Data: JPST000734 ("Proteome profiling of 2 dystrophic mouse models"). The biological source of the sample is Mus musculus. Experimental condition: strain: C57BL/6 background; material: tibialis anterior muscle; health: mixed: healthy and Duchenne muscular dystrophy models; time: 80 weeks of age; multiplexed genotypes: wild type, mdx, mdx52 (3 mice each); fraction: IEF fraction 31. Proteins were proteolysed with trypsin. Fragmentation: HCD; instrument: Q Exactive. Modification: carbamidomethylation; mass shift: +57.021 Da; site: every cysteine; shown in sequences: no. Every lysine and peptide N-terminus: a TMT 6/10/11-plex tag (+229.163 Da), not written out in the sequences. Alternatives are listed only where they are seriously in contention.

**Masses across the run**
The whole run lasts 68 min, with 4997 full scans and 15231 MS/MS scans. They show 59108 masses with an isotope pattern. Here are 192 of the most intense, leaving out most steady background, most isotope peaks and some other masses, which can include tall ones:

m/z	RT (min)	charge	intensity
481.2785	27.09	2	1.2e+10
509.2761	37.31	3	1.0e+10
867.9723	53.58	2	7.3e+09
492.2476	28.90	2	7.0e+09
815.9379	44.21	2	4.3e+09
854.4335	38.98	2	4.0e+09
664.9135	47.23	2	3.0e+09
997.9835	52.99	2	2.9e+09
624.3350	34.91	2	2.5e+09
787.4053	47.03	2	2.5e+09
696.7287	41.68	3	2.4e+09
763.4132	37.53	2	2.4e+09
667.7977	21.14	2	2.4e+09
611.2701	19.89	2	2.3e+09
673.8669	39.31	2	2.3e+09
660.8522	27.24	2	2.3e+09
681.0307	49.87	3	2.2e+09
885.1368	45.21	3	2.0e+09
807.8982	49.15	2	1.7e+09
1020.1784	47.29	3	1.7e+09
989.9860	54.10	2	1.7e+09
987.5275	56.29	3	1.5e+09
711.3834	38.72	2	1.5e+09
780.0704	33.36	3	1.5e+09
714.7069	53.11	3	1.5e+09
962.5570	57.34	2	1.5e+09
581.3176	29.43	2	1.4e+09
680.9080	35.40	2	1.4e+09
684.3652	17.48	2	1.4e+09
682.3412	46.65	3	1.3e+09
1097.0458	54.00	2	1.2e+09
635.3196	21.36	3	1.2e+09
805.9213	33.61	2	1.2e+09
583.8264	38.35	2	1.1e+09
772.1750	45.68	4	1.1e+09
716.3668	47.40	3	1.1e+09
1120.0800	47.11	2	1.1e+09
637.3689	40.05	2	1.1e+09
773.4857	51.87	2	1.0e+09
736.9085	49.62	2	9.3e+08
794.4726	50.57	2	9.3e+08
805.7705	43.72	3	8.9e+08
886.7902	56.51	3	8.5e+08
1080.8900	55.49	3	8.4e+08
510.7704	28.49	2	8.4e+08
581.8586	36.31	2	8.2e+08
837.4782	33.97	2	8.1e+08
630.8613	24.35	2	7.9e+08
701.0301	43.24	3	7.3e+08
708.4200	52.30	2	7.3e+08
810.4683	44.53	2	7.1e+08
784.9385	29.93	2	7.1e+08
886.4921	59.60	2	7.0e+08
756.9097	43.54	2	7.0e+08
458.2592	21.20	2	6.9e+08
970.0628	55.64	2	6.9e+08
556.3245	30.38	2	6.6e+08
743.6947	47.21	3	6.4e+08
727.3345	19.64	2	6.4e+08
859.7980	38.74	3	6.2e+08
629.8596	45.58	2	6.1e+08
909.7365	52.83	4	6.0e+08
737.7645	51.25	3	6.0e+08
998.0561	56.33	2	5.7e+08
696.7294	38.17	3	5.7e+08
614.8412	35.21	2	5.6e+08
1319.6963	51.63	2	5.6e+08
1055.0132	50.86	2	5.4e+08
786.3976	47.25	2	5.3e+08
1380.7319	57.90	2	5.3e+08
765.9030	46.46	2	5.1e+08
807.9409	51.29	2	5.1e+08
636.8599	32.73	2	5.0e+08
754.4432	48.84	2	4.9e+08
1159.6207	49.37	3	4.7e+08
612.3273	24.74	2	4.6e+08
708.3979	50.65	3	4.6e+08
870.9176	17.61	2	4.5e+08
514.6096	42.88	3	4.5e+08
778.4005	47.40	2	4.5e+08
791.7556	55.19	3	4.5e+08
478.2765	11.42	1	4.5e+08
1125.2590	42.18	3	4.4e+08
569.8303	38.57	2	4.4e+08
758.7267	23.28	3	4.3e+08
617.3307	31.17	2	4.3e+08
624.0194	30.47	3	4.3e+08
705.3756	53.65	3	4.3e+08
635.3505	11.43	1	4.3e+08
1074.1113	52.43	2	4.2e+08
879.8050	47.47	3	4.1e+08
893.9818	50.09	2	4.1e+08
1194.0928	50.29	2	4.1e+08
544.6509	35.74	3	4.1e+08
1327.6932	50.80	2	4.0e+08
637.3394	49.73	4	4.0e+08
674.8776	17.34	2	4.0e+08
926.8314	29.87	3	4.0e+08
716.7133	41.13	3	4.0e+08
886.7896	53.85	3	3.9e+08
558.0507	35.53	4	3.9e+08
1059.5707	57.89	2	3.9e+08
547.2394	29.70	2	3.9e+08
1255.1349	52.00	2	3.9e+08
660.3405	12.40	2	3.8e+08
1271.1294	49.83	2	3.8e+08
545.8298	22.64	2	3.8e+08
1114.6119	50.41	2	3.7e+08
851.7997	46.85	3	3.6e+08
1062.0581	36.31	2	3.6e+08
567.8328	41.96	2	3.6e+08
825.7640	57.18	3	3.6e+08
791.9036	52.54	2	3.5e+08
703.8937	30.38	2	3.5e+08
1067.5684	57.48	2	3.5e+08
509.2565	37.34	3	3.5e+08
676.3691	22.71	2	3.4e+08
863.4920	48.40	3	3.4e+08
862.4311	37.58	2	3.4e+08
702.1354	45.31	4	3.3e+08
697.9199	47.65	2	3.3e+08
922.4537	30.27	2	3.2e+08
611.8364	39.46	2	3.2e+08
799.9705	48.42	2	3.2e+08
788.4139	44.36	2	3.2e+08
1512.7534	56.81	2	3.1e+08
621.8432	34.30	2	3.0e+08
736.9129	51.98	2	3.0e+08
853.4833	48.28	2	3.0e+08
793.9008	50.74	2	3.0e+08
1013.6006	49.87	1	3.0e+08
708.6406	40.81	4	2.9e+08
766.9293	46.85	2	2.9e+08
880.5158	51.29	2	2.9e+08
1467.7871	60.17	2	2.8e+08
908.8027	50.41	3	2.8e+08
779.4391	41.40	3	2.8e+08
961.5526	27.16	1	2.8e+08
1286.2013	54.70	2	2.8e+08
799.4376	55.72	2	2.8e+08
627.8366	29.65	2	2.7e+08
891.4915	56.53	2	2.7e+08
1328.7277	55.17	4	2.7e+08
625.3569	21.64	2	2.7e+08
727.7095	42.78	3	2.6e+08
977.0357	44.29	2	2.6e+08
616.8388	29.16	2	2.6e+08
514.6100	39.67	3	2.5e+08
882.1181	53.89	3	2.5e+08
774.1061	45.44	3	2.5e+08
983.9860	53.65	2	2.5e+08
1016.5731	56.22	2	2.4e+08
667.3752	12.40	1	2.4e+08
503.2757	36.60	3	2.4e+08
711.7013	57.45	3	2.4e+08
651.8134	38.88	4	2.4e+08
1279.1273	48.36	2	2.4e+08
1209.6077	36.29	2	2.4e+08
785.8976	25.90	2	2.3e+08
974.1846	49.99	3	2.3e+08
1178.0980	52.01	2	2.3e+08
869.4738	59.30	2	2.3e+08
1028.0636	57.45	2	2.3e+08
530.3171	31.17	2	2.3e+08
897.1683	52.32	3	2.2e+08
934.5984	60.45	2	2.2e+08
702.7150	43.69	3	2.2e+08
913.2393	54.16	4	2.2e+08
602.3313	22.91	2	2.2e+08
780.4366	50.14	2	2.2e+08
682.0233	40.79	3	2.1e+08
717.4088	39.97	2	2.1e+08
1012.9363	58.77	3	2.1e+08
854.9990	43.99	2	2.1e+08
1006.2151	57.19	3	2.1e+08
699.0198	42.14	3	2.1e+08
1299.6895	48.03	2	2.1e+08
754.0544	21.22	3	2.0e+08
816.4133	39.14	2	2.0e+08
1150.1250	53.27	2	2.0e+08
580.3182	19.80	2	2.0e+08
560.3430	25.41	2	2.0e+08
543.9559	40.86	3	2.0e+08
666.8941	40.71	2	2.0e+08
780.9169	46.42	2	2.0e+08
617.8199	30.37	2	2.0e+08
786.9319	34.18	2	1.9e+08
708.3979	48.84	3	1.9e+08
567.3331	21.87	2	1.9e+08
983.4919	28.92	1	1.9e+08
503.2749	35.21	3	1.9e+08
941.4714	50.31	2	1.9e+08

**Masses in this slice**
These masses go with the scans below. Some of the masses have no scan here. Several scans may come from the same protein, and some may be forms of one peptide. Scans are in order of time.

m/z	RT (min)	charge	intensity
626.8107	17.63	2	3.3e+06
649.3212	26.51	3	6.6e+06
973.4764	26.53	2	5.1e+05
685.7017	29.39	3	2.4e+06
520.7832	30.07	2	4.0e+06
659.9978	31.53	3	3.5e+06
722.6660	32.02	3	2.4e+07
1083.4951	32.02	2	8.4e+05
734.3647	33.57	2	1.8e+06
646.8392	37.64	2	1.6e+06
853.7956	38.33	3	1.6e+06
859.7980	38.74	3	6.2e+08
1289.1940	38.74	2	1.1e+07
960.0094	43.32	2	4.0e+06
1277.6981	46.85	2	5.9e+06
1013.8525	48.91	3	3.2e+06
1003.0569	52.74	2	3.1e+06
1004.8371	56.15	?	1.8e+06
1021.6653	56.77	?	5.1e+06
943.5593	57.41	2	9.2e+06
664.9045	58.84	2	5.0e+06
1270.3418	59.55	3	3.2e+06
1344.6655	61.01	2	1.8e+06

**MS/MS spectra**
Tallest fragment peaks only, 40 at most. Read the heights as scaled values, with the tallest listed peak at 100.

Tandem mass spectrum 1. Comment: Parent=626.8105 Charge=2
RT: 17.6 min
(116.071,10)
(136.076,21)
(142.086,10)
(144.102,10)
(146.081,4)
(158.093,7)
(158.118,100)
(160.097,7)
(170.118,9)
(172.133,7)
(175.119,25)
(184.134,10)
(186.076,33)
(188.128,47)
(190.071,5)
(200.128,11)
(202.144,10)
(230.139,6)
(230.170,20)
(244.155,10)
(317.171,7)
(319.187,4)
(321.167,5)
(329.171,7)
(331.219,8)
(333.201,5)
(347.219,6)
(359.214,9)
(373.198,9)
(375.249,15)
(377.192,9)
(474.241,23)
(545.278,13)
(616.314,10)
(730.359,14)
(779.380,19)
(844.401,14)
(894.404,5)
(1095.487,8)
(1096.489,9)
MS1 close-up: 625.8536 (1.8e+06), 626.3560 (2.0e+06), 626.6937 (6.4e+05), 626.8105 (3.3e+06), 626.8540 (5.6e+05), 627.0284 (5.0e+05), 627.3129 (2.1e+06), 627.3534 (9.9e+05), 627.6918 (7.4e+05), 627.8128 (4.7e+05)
Potential peptides:
1. EDAANNYAR [99%]
From: Tubulin alpha-1A chain (Tuba1a, P68369) (or a close relative)
Matched peaks:
  136.076 imm(Y)
  158.093 y(1)-NH3
  175.119 y(1)
  230.170 tag ion
  331.219 a(1)
  359.214 b(1)
  474.241 b(2)
  545.278 b(3)
  616.314 b(4)
  730.359 b(5)
  779.380 y(7)
  844.401 b(6)
  894.404 y(8)

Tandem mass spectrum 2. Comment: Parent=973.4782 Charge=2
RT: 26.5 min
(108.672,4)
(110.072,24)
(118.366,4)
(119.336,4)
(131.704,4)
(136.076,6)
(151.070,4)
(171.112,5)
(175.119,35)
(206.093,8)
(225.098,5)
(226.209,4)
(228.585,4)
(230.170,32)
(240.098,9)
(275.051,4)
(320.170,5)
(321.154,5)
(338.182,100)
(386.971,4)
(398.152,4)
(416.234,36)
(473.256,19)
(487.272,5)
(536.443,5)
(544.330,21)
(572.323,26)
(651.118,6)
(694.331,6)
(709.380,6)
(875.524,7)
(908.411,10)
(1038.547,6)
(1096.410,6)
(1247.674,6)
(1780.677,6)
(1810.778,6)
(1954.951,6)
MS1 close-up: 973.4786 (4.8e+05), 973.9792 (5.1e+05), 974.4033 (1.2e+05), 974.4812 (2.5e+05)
Potential peptides:
1. ADGVHTVEPTEAGDYR [90%]
From: Transmembrane emp24 domain-containing protein 1 (Tmed1, Q3V009)
Matched peaks:
  110.072 imm(H)
  136.076 imm(Y)
  175.119 y(1)
  230.170 tag ion
  320.170 y(2)-H2O
  321.154 y(2)-NH3
  338.182 y(2)
  416.234 b(2)
  473.256 b(3)
  544.330 a(4)
  572.323 b(4)
  709.380 b(5)
  908.411 y(8)
  1038.547 b(8)

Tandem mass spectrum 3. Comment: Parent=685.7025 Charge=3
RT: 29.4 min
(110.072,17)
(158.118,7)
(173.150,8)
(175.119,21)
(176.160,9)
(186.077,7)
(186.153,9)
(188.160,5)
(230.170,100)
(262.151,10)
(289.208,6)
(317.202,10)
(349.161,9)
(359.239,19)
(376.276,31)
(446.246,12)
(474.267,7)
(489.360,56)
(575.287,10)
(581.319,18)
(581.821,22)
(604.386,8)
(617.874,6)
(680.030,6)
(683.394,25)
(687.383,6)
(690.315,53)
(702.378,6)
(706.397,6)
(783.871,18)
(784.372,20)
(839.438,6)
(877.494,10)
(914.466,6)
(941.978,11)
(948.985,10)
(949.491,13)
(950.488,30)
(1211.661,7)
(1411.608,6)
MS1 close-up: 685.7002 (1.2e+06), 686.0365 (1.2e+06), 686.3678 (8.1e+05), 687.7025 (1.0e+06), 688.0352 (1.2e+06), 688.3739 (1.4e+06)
Potential peptides:
1. SEEDMKGSEDLK [99%]
From: Myoglobin (Mb, P04247)
Matched peaks:
  230.170 tag ion
  289.208 a(1)
  317.202 b(1)
  376.276 y(1)
  446.246 b(2)
  489.360 y(2)
  575.287 b(3)
  604.386 y(3)
  617.874 y(7)^2
  680.030 p-NH3^3
  683.394 y(8)^2
  690.315 b(4)
  783.871 b(10)^2
  784.372 b(10)^2+i

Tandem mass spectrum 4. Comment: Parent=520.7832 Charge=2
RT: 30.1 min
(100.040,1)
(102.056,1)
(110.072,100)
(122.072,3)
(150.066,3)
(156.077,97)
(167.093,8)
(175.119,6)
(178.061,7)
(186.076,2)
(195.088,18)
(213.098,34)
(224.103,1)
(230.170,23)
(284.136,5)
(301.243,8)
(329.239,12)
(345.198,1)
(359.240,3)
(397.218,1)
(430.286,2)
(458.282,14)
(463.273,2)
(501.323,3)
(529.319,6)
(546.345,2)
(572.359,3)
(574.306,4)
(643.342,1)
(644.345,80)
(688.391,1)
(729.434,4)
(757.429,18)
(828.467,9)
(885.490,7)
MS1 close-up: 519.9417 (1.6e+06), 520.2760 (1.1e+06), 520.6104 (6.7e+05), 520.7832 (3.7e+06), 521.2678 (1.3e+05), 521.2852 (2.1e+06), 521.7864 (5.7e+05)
Potential peptides:
1. VEADLAGH [80%]
2. VEADIAGH [20%]
I/L variants: identical fragment masses.
From: Myoglobin (Mb, P04247)
Matched peaks, taking the likeliest candidate:
  102.056 imm(E)
  110.072 imm(H)
  156.077 y(1)
  195.088 y(2)-H2O
  213.098 y(2)
  230.170 tag ion
  284.136 y(3)
  301.243 a(1)
  329.239 b(1)
  397.218 y(4)
  430.286 a(2)
  458.282 b(2)
  501.323 a(3)
  529.319 b(3)
  644.345 b(4)
  729.434 a(5)
  757.429 b(5)
  828.467 b(6)
  885.490 b(7)

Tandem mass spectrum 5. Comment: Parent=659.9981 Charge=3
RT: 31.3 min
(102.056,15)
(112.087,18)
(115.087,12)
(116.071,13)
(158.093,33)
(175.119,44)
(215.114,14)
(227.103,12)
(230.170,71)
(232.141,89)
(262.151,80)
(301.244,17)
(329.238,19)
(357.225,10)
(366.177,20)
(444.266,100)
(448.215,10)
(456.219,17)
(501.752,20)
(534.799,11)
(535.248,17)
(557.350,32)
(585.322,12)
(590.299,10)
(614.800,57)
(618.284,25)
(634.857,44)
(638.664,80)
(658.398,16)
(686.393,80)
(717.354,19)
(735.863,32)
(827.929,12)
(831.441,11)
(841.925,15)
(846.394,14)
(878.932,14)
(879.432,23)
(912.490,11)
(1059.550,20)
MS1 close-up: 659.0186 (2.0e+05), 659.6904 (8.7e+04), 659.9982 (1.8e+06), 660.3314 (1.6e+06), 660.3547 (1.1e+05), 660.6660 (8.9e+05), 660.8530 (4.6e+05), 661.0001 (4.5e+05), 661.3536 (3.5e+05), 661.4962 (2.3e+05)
Potential peptides:
1. VDLEPEREVM(ox)SSEGR [99%]
From: Ras-related protein Rap-2c (Rap2c, Q8BU31)
Matched peaks:
  102.056 imm(E)
  112.087 imm(R-NH3)
  158.093 y(1)-NH3
  175.119 y(1)
  215.114 y(2)-NH3
  227.103 internal EP
  230.170 tag ion
  232.141 y(2)
  301.244 a(1)
  329.238 b(1)
  444.266 b(2)
  448.215 y(4)
  534.799 b(7)^2
  535.248 y(5)
  557.350 b(3)
  618.284 y(6)-CH4SO
  638.664 p-CH4SO^3
  658.398 a(4)
  686.393 b(4)
  717.354 y(7)-CH4SO
  846.394 y(8)-CH4SO
  912.490 b(6)

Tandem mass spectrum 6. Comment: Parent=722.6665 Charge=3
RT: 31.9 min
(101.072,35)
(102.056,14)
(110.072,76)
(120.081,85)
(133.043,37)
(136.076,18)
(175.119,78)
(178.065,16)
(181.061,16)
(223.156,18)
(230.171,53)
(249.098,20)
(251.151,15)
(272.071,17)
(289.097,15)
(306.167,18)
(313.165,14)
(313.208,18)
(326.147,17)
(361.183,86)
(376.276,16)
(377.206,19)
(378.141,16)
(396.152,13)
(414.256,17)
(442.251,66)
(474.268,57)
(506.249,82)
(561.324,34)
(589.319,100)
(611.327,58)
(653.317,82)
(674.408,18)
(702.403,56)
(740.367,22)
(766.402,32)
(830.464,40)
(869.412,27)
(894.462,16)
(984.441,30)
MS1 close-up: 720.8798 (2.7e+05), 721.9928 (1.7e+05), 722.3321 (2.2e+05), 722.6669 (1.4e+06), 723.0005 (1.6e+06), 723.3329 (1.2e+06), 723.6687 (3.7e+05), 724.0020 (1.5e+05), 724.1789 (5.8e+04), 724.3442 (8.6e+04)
Potential peptides:
1. M(ox)EFLQCQDEEHIGER [99%]
From: Isoform 3 of Titin (Ttn, A2ASS6-3)
Matched peaks:
  101.072 imm(Q)
  102.056 imm(E)
  110.072 imm(H)
  120.081 imm(F)
  133.043 imm(C(cam))
  175.119 y(1)
  223.156 internal HI-CO
  230.171 tag ion
  251.151 internal HI
  289.097 internal QC
  306.167 y(5)^2
  361.183 y(3)
  377.206 b(1)
  378.141 internal EEH-H2O
  396.152 internal EEH
  442.251 b(2)-CH4SO
  474.268 y(4)
  506.249 b(2)
  589.319 b(3)-CH4SO
  611.327 y(5)
  653.317 b(3)
  702.403 b(4)-CH4SO
  740.367 y(6)
  766.402 b(4)
  830.464 b(5)-CH4SO
  869.412 y(7)
  894.462 b(5)
  984.441 y(8)

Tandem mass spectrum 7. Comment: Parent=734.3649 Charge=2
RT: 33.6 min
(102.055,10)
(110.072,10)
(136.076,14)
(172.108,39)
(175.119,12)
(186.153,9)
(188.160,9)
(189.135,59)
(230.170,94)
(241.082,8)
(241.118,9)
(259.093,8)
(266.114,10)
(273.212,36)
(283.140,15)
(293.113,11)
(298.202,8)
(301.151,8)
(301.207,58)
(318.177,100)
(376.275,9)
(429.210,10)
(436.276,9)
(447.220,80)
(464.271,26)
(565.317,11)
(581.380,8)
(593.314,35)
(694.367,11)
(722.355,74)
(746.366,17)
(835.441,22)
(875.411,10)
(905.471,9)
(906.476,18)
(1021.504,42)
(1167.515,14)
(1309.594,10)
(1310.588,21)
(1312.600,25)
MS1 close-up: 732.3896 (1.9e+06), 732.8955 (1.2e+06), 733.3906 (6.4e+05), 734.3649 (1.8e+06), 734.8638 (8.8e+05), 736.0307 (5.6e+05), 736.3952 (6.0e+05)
Potential peptides:
1. AYEEIADEE(me)R [55%]
2. AYEEIADEER(me) [35%]
The site of the modification is ambiguous.
From: Myomesin 2 (Myom2, Q14BI5)
Matched peaks, taking the likeliest candidate:
  102.055 imm(E)
  136.076 imm(Y)
  175.119 y(1)
  230.170 tag ion
  241.082 internal EE-H2O
  259.093 internal EE
  273.212 a(1)
  293.113 internal YE
  301.151 y(2)-NH3
  301.207 b(1)
  318.177 y(2)
  429.210 y(3)-H2O
  436.276 a(2)
  447.220 y(3)
  464.271 b(2)
  565.317 a(3)
  593.314 b(3)
  722.355 b(4)
  746.366 y(6)
  835.441 b(5)
  875.411 y(7)
  906.476 b(6)
  1021.504 b(7)
  1167.515 y(9)

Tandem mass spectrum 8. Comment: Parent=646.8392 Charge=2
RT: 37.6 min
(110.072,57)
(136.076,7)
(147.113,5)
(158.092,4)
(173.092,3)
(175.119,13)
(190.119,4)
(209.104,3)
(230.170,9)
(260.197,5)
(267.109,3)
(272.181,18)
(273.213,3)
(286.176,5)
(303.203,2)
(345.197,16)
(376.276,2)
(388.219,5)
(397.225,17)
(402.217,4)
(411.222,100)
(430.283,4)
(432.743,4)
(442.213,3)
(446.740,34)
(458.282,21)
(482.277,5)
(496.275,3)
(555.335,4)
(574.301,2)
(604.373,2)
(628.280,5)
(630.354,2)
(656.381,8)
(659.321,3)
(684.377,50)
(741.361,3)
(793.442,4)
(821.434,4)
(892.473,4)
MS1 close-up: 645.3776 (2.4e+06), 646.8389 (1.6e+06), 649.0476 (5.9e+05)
Potential peptides:
1. DD(-h2o)EGLYTLR [40%]
From: Myomesin 2 (Myom2, Q14BI5), if the peptide is right
Matched peaks:
  136.076 imm(Y)
  158.092 y(1)-NH3
  175.119 y(1)
  230.170 tag ion
  345.197 b(1)
  442.213 b(2)
  628.280 b(4)
  741.361 b(5)

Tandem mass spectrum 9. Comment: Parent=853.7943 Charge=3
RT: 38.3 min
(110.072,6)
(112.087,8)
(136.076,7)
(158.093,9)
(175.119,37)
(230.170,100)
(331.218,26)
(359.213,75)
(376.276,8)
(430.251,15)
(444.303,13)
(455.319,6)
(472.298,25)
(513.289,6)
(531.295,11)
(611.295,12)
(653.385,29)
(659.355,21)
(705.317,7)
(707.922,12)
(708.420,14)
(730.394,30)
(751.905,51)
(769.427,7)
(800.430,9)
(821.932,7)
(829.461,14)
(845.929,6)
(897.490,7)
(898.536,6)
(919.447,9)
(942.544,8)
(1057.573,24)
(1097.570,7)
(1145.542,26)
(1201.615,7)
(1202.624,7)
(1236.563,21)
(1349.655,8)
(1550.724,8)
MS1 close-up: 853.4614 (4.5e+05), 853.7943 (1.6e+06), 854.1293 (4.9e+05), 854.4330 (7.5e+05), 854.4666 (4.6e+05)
Potential peptides:
1. EATQAVLDKPETLSSD(-h2o)ASTR [45%]
2. EATQAVLDKPETLS(-h2o)SDASTR [10%]
3. EATQAVLDKPETLSS(-h2o)DASTR [10%]
4. EATQAVLDKPETLSSDAS(-h2o)TR [10%]
The site of the modification is ambiguous.
From: Very long-chain specific acyl-CoA dehydrogenase, mitochondrial (Acadvl, P50544), if the peptide is right
Matched peaks, taking the likeliest candidate:
  112.087 imm(R-NH3)
  158.093 y(1)-NH3
  175.119 y(1)
  230.170 tag ion
  331.218 a(1)
  359.213 b(1)
  430.251 b(2)
  455.319 internal KP
  513.289 b(3)-H2O
  531.295 b(3)
  659.355 b(4)
  705.317 y(7)
  707.922 b(9)^2
  708.420 b(9)^2+i
  730.394 b(5)
  751.905 y(12)^2
  829.461 b(6)
  919.447 y(9)
  942.544 b(7)
  1057.573 b(8)
  1145.542 y(11)

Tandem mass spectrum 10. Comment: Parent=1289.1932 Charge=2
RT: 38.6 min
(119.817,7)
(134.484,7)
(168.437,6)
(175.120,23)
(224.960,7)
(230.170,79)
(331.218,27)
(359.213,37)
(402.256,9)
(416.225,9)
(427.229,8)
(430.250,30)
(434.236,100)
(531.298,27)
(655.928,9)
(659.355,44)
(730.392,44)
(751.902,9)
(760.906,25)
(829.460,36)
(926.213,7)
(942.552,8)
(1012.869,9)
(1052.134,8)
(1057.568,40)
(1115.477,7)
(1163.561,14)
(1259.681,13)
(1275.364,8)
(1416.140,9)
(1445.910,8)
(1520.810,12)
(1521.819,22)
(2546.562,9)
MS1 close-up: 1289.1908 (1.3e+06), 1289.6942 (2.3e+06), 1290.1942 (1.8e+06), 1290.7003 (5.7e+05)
Potential peptides:
1. EATQAVLDKPETLSSDASTR [99%]
From: Very long-chain specific acyl-CoA dehydrogenase, mitochondrial (Acadvl, P50544)
Matched peaks:
  175.120 y(1)
  230.170 tag ion
  331.218 a(1)
  359.213 b(1)
  402.256 a(2)
  416.225 y(4)-H2O
  430.250 b(2)
  434.236 y(4)
  531.298 b(3)
  659.355 b(4)
  730.392 b(5)
  751.902 y(12)-H2O^2
  760.906 y(12)^2
  829.460 b(6)
  942.552 b(7)
  1057.568 b(8)
  1163.561 y(11)
  1520.810 y(12)
  1521.819 y(12)+i

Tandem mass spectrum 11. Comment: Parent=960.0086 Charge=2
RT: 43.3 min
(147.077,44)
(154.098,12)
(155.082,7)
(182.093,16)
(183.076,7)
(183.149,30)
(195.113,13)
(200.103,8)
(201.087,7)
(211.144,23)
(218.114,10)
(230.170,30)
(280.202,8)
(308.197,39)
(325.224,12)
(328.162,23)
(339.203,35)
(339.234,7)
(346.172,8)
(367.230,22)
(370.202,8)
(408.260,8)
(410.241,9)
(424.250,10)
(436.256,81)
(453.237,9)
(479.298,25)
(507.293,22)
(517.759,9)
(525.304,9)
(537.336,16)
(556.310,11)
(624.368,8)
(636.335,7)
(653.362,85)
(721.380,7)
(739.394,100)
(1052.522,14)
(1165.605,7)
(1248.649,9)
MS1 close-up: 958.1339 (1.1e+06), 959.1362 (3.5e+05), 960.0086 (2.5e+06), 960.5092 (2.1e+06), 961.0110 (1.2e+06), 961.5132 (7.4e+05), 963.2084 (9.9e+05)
Potential peptides:
1. HGLSDPSEITPPIQAQ [99%]
From: Myomesin 2 (Myom2, Q14BI5)
Matched peaks:
  147.077 y(1)
  183.149 internal PI-CO
  195.113 internal PP
  200.103 y(2)-H2O
  201.087 y(2)-NH3
  211.144 internal PI
  218.114 y(2)
  230.170 tag ion
  308.197 internal PPI
  328.162 y(3)-H2O
  339.203 internal PIQ
  339.234 a(1)
  346.172 y(3)
  367.230 b(1)
  410.241 internal PIQA
  424.250 b(2)
  436.256 internal PPIQ
  507.293 internal PPIQA
  517.759 b(8)-H2O^2
  537.336 b(3)
  556.310 y(5)
  624.368 b(4)
  636.335 y(6)-NH3
  653.362 y(6)
  721.380 b(5)-H2O
  739.394 b(5)
  1052.522 b(8)
  1165.605 b(9)
  1248.649 b(10)-H2O

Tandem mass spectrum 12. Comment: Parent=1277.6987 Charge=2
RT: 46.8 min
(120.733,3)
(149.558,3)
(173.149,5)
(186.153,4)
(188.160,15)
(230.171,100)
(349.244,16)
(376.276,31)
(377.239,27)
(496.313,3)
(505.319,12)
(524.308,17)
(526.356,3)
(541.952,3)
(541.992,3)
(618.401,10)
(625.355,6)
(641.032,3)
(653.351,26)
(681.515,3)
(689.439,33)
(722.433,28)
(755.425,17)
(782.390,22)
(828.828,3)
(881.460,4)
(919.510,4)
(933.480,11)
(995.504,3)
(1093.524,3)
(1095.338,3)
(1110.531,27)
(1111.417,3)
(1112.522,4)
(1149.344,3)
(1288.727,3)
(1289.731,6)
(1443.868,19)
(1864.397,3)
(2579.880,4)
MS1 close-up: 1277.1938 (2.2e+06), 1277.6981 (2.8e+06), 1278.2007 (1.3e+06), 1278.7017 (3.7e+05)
Potential peptides:
1. FFEEVNDPAKNDALEK with an M+1 precursor [99%]
From: Very long-chain specific acyl-CoA dehydrogenase, mitochondrial (Acadvl, P50544)
Matched peaks:
  230.171 tag ion
  349.244 a(1)
  376.276 y(1)
  377.239 b(1)
  496.313 a(2)
  505.319 y(2)
  524.308 b(2)
  526.356 internal PAK
  618.401 y(3)
  625.355 a(3)
  653.351 b(3)
  689.439 y(4)
  722.433 y(9)^2
  755.425 internal PAKND
  782.390 b(4)
  881.460 b(5)
  995.504 b(6)
  1110.531 b(7)
  1443.868 y(9)

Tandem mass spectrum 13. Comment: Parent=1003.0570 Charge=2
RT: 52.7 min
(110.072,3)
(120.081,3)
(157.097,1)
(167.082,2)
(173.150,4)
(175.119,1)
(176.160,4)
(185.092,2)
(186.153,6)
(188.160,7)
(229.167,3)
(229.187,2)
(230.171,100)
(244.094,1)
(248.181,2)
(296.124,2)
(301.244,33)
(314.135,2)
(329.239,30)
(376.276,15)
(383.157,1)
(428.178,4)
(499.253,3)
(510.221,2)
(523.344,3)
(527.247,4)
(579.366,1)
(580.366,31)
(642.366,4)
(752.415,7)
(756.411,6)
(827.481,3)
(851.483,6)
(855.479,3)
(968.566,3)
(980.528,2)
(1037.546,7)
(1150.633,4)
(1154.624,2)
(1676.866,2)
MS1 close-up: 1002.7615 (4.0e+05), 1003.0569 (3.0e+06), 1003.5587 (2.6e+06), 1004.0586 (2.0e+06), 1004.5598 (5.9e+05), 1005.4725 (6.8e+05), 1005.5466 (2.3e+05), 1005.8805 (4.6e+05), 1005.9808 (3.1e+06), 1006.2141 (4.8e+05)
Potential peptides:
1. VPSENVLGEVGDGFK [99%]
From: Very long-chain specific acyl-CoA dehydrogenase, mitochondrial (Acadvl, P50544)
Matched peaks:
  120.081 imm(F)
  157.097 internal VG
  167.082 internal PS-H2O
  185.092 internal PS
  230.171 tag ion
  244.094 internal EN
  296.124 internal PSE-H2O
  301.244 a(1)
  314.135 internal PSE
  329.239 b(1)
  376.276 y(1)
  428.178 internal PSEN
  523.344 y(2)
  527.247 internal PSENV
  580.366 y(3)
  642.366 b(4)
  752.415 y(5)
  756.411 b(5)
  827.481 a(6)
  851.483 y(6)
  855.479 b(6)
  968.566 b(7)
  980.528 y(7)
  1037.546 y(8)
  1150.633 y(9)
  1154.624 b(9)
  1676.866 y(14)

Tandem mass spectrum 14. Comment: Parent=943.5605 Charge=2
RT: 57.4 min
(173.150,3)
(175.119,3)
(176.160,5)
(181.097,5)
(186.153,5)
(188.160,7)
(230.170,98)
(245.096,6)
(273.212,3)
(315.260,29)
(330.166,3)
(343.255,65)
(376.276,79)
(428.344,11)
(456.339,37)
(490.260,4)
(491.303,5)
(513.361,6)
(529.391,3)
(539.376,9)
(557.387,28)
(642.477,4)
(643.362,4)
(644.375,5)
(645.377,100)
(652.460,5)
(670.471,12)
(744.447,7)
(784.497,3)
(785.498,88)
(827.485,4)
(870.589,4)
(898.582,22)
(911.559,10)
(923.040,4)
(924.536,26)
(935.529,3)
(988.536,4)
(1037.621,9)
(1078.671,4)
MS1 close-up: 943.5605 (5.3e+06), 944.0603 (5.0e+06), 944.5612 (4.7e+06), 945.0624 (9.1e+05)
Potential peptides:
1. LITLDLPM(ox)VPGDK [99%]
From: Sodium channel protein type 4 subunit alpha (Scn4a, Q9ER60)
Matched peaks:
  230.170 tag ion
  245.096 internal PM(ox)
  315.260 a(1)
  330.166 internal TLD
  343.255 b(1)
  376.276 y(1)
  428.344 a(2)
  456.339 b(2)
  491.303 y(2)
  529.391 a(3)
  539.376 b(3)-H2O
  557.387 b(3)
  642.477 a(4)
  645.377 y(4)
  652.460 b(4)-H2O
  670.471 b(4)
  744.447 y(5)
  785.498 b(5)
  827.485 y(6)-CH4SO
  870.589 a(6)
  898.582 b(6)
  911.559 p-CH4SO^2
  924.536 y(7)-CH4SO
  988.536 y(7)
  1037.621 y(8)-CH4SO
  1078.671 b(8)-CH4SO

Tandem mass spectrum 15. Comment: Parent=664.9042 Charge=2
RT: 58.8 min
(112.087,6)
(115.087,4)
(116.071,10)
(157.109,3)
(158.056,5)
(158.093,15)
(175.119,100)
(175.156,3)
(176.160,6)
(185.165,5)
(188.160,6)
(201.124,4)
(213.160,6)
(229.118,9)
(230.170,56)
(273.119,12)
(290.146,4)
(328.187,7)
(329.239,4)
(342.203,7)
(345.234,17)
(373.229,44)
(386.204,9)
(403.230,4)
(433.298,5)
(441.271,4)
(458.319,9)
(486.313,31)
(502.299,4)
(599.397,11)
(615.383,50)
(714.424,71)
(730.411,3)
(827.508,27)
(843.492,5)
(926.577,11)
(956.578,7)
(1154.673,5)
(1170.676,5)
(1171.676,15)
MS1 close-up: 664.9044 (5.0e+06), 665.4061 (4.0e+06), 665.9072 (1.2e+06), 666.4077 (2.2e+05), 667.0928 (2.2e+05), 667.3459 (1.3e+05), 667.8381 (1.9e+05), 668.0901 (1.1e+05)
Potential peptides:
1. E(me)IIDLVLDR [90%]
From: Tubulin alpha-1A chain (Tuba1a, P68369) (or a close relative)
Matched peaks:
  112.087 imm(R-NH3)
  157.109 y(1)-H2O
  158.093 y(1)-NH3
  175.119 y(1)
  185.165 internal LV-CO
  201.124 internal ID-CO
  213.160 internal LV
  229.118 internal ID
  230.170 tag ion
  273.119 y(2)-NH3
  290.146 y(2)
  328.187 internal DLV
  342.203 internal IID
  345.234 a(1)
  373.229 b(1)
  386.204 y(3)-NH3
  403.230 y(3)
  441.271 internal IDLV
  458.319 a(2)
  486.313 b(2)
  502.299 y(4)
  599.397 b(3)
  615.383 y(5)
  714.424 b(4)
  730.411 y(6)
  827.508 b(5)
  843.492 y(7)
  926.577 b(6)
  956.578 y(8)

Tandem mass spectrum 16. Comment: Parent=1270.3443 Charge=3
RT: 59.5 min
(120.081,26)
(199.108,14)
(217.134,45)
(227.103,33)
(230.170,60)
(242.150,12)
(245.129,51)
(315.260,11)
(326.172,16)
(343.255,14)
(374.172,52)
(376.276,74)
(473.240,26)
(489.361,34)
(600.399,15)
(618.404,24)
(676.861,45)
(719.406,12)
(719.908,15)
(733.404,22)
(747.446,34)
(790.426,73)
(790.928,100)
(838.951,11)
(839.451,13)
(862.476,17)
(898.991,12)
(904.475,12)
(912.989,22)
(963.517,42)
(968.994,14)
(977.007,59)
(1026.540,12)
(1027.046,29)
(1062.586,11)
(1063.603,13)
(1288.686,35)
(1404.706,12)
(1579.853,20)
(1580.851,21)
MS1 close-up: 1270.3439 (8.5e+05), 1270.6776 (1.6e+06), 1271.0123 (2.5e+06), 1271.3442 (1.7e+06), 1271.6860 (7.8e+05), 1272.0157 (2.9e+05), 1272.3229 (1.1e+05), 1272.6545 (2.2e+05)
Potential peptides:
1. LTRPGSSYFNLNPFEVLQIDPEVTDEEIK [99%]
From: DnaJ homolog subfamily C member 8 (Dnajc8, Q6NZB0)
Matched peaks:
  120.081 imm(F)
  199.108 internal PE-CO
  217.134 internal PF-CO
  227.103 internal PE
  230.170 tag ion
  242.150 internal LQ
  245.129 internal PF
  315.260 a(1)
  326.172 internal IDP
  343.255 b(1)
  374.172 internal PFE
  376.276 y(1)
  473.240 internal PFEV
  489.361 y(2)
  600.399 b(3)
  618.404 y(3)
  676.861 b(10)^2
  733.404 b(11)^2
  747.446 y(4)
  790.426 b(12)^2
  790.928 b(12)^2+i
  838.951 b(13)^2
  839.451 b(13)^2+i
  862.476 y(5)
  963.517 y(6)
  977.007 b(15)^2
  1026.540 b(16)^2
  1062.586 y(7)
  1288.686 y(9)
  1579.853 b(12)
  1580.851 b(12)+i

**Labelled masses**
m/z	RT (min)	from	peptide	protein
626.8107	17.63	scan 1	EDAANNYAR	Tuba1a (or a close relative)
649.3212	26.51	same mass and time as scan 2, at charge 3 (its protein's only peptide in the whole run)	ADGVHTVEPTEAGDYR	Tmed1 (rests on one peptide)
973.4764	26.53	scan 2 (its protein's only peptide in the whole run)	ADGVHTVEPTEAGDYR	Tmed1 (rests on one peptide)
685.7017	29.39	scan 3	SEEDMKGSEDLK	Mb
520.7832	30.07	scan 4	VEADLAGH (I or L uncertain)	Mb
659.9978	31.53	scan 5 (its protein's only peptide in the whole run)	VDLEPEREVM(ox)SSEGR	Rap2c (rests on one peptide)
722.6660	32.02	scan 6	M(ox)EFLQCQDEEHIGER	Ttn
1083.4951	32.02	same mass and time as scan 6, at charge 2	M(ox)EFLQCQDEEHIGER	Ttn
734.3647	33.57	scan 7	AYEEIADEE(me)R (site uncertain)	Myom2
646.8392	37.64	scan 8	DD(-h2o)EGLYTLR (only a guess)	Myom2, if the peptide is right
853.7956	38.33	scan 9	EATQAVLDKPETLSSD(-h2o)ASTR (only a guess)	Acadvl, if the peptide is right
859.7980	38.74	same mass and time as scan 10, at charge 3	EATQAVLDKPETLSSDASTR	Acadvl
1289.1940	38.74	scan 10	EATQAVLDKPETLSSDASTR	Acadvl
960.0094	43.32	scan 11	HGLSDPSEITPPIQAQ	Myom2
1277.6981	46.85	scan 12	FFEEVNDPAKNDALEK with an M+1 precursor	Acadvl
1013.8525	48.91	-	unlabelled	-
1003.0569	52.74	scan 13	VPSENVLGEVGDGFK	Acadvl
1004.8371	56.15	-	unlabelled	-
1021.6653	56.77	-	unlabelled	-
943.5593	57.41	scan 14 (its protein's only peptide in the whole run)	LITLDLPM(ox)VPGDK	Scn4a (rests on one peptide)
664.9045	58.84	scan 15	E(me)IIDLVLDR	Tuba1a (or a close relative)
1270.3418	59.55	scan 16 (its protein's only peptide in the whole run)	LTRPGSSYFNLNPFEVLQIDPEVTDEEIK	Dnajc8 (rests on one peptide)
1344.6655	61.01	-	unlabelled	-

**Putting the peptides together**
- Scans 1 and 15: 2 peptides of Tubulin alpha-1A chain (Tuba1a, P68369). These scans cover residues 97-105 and 113-121 of its 451 residues. Each could also come from a close relative.
- Scans 3 and 4: 2 peptides of Myoglobin (Mb, P04247). These scans cover residues 18-25 and 52-63 of its 154 residues.
- Scans 7 and 11: 2 peptides of Myomesin 2 (Myom2, Q14BI5). These scans cover residues 591-606 and 946-955 of its 1463 residues. Scan 8 may belong here too.
- Scans 10, 12 and 13: 3 peptides of Very long-chain specific acyl-CoA dehydrogenase, mitochondrial (Acadvl, P50544). These scans cover residues 44-63, 113-128 and 318-332 of its 656 residues. Scan 9 may belong here too.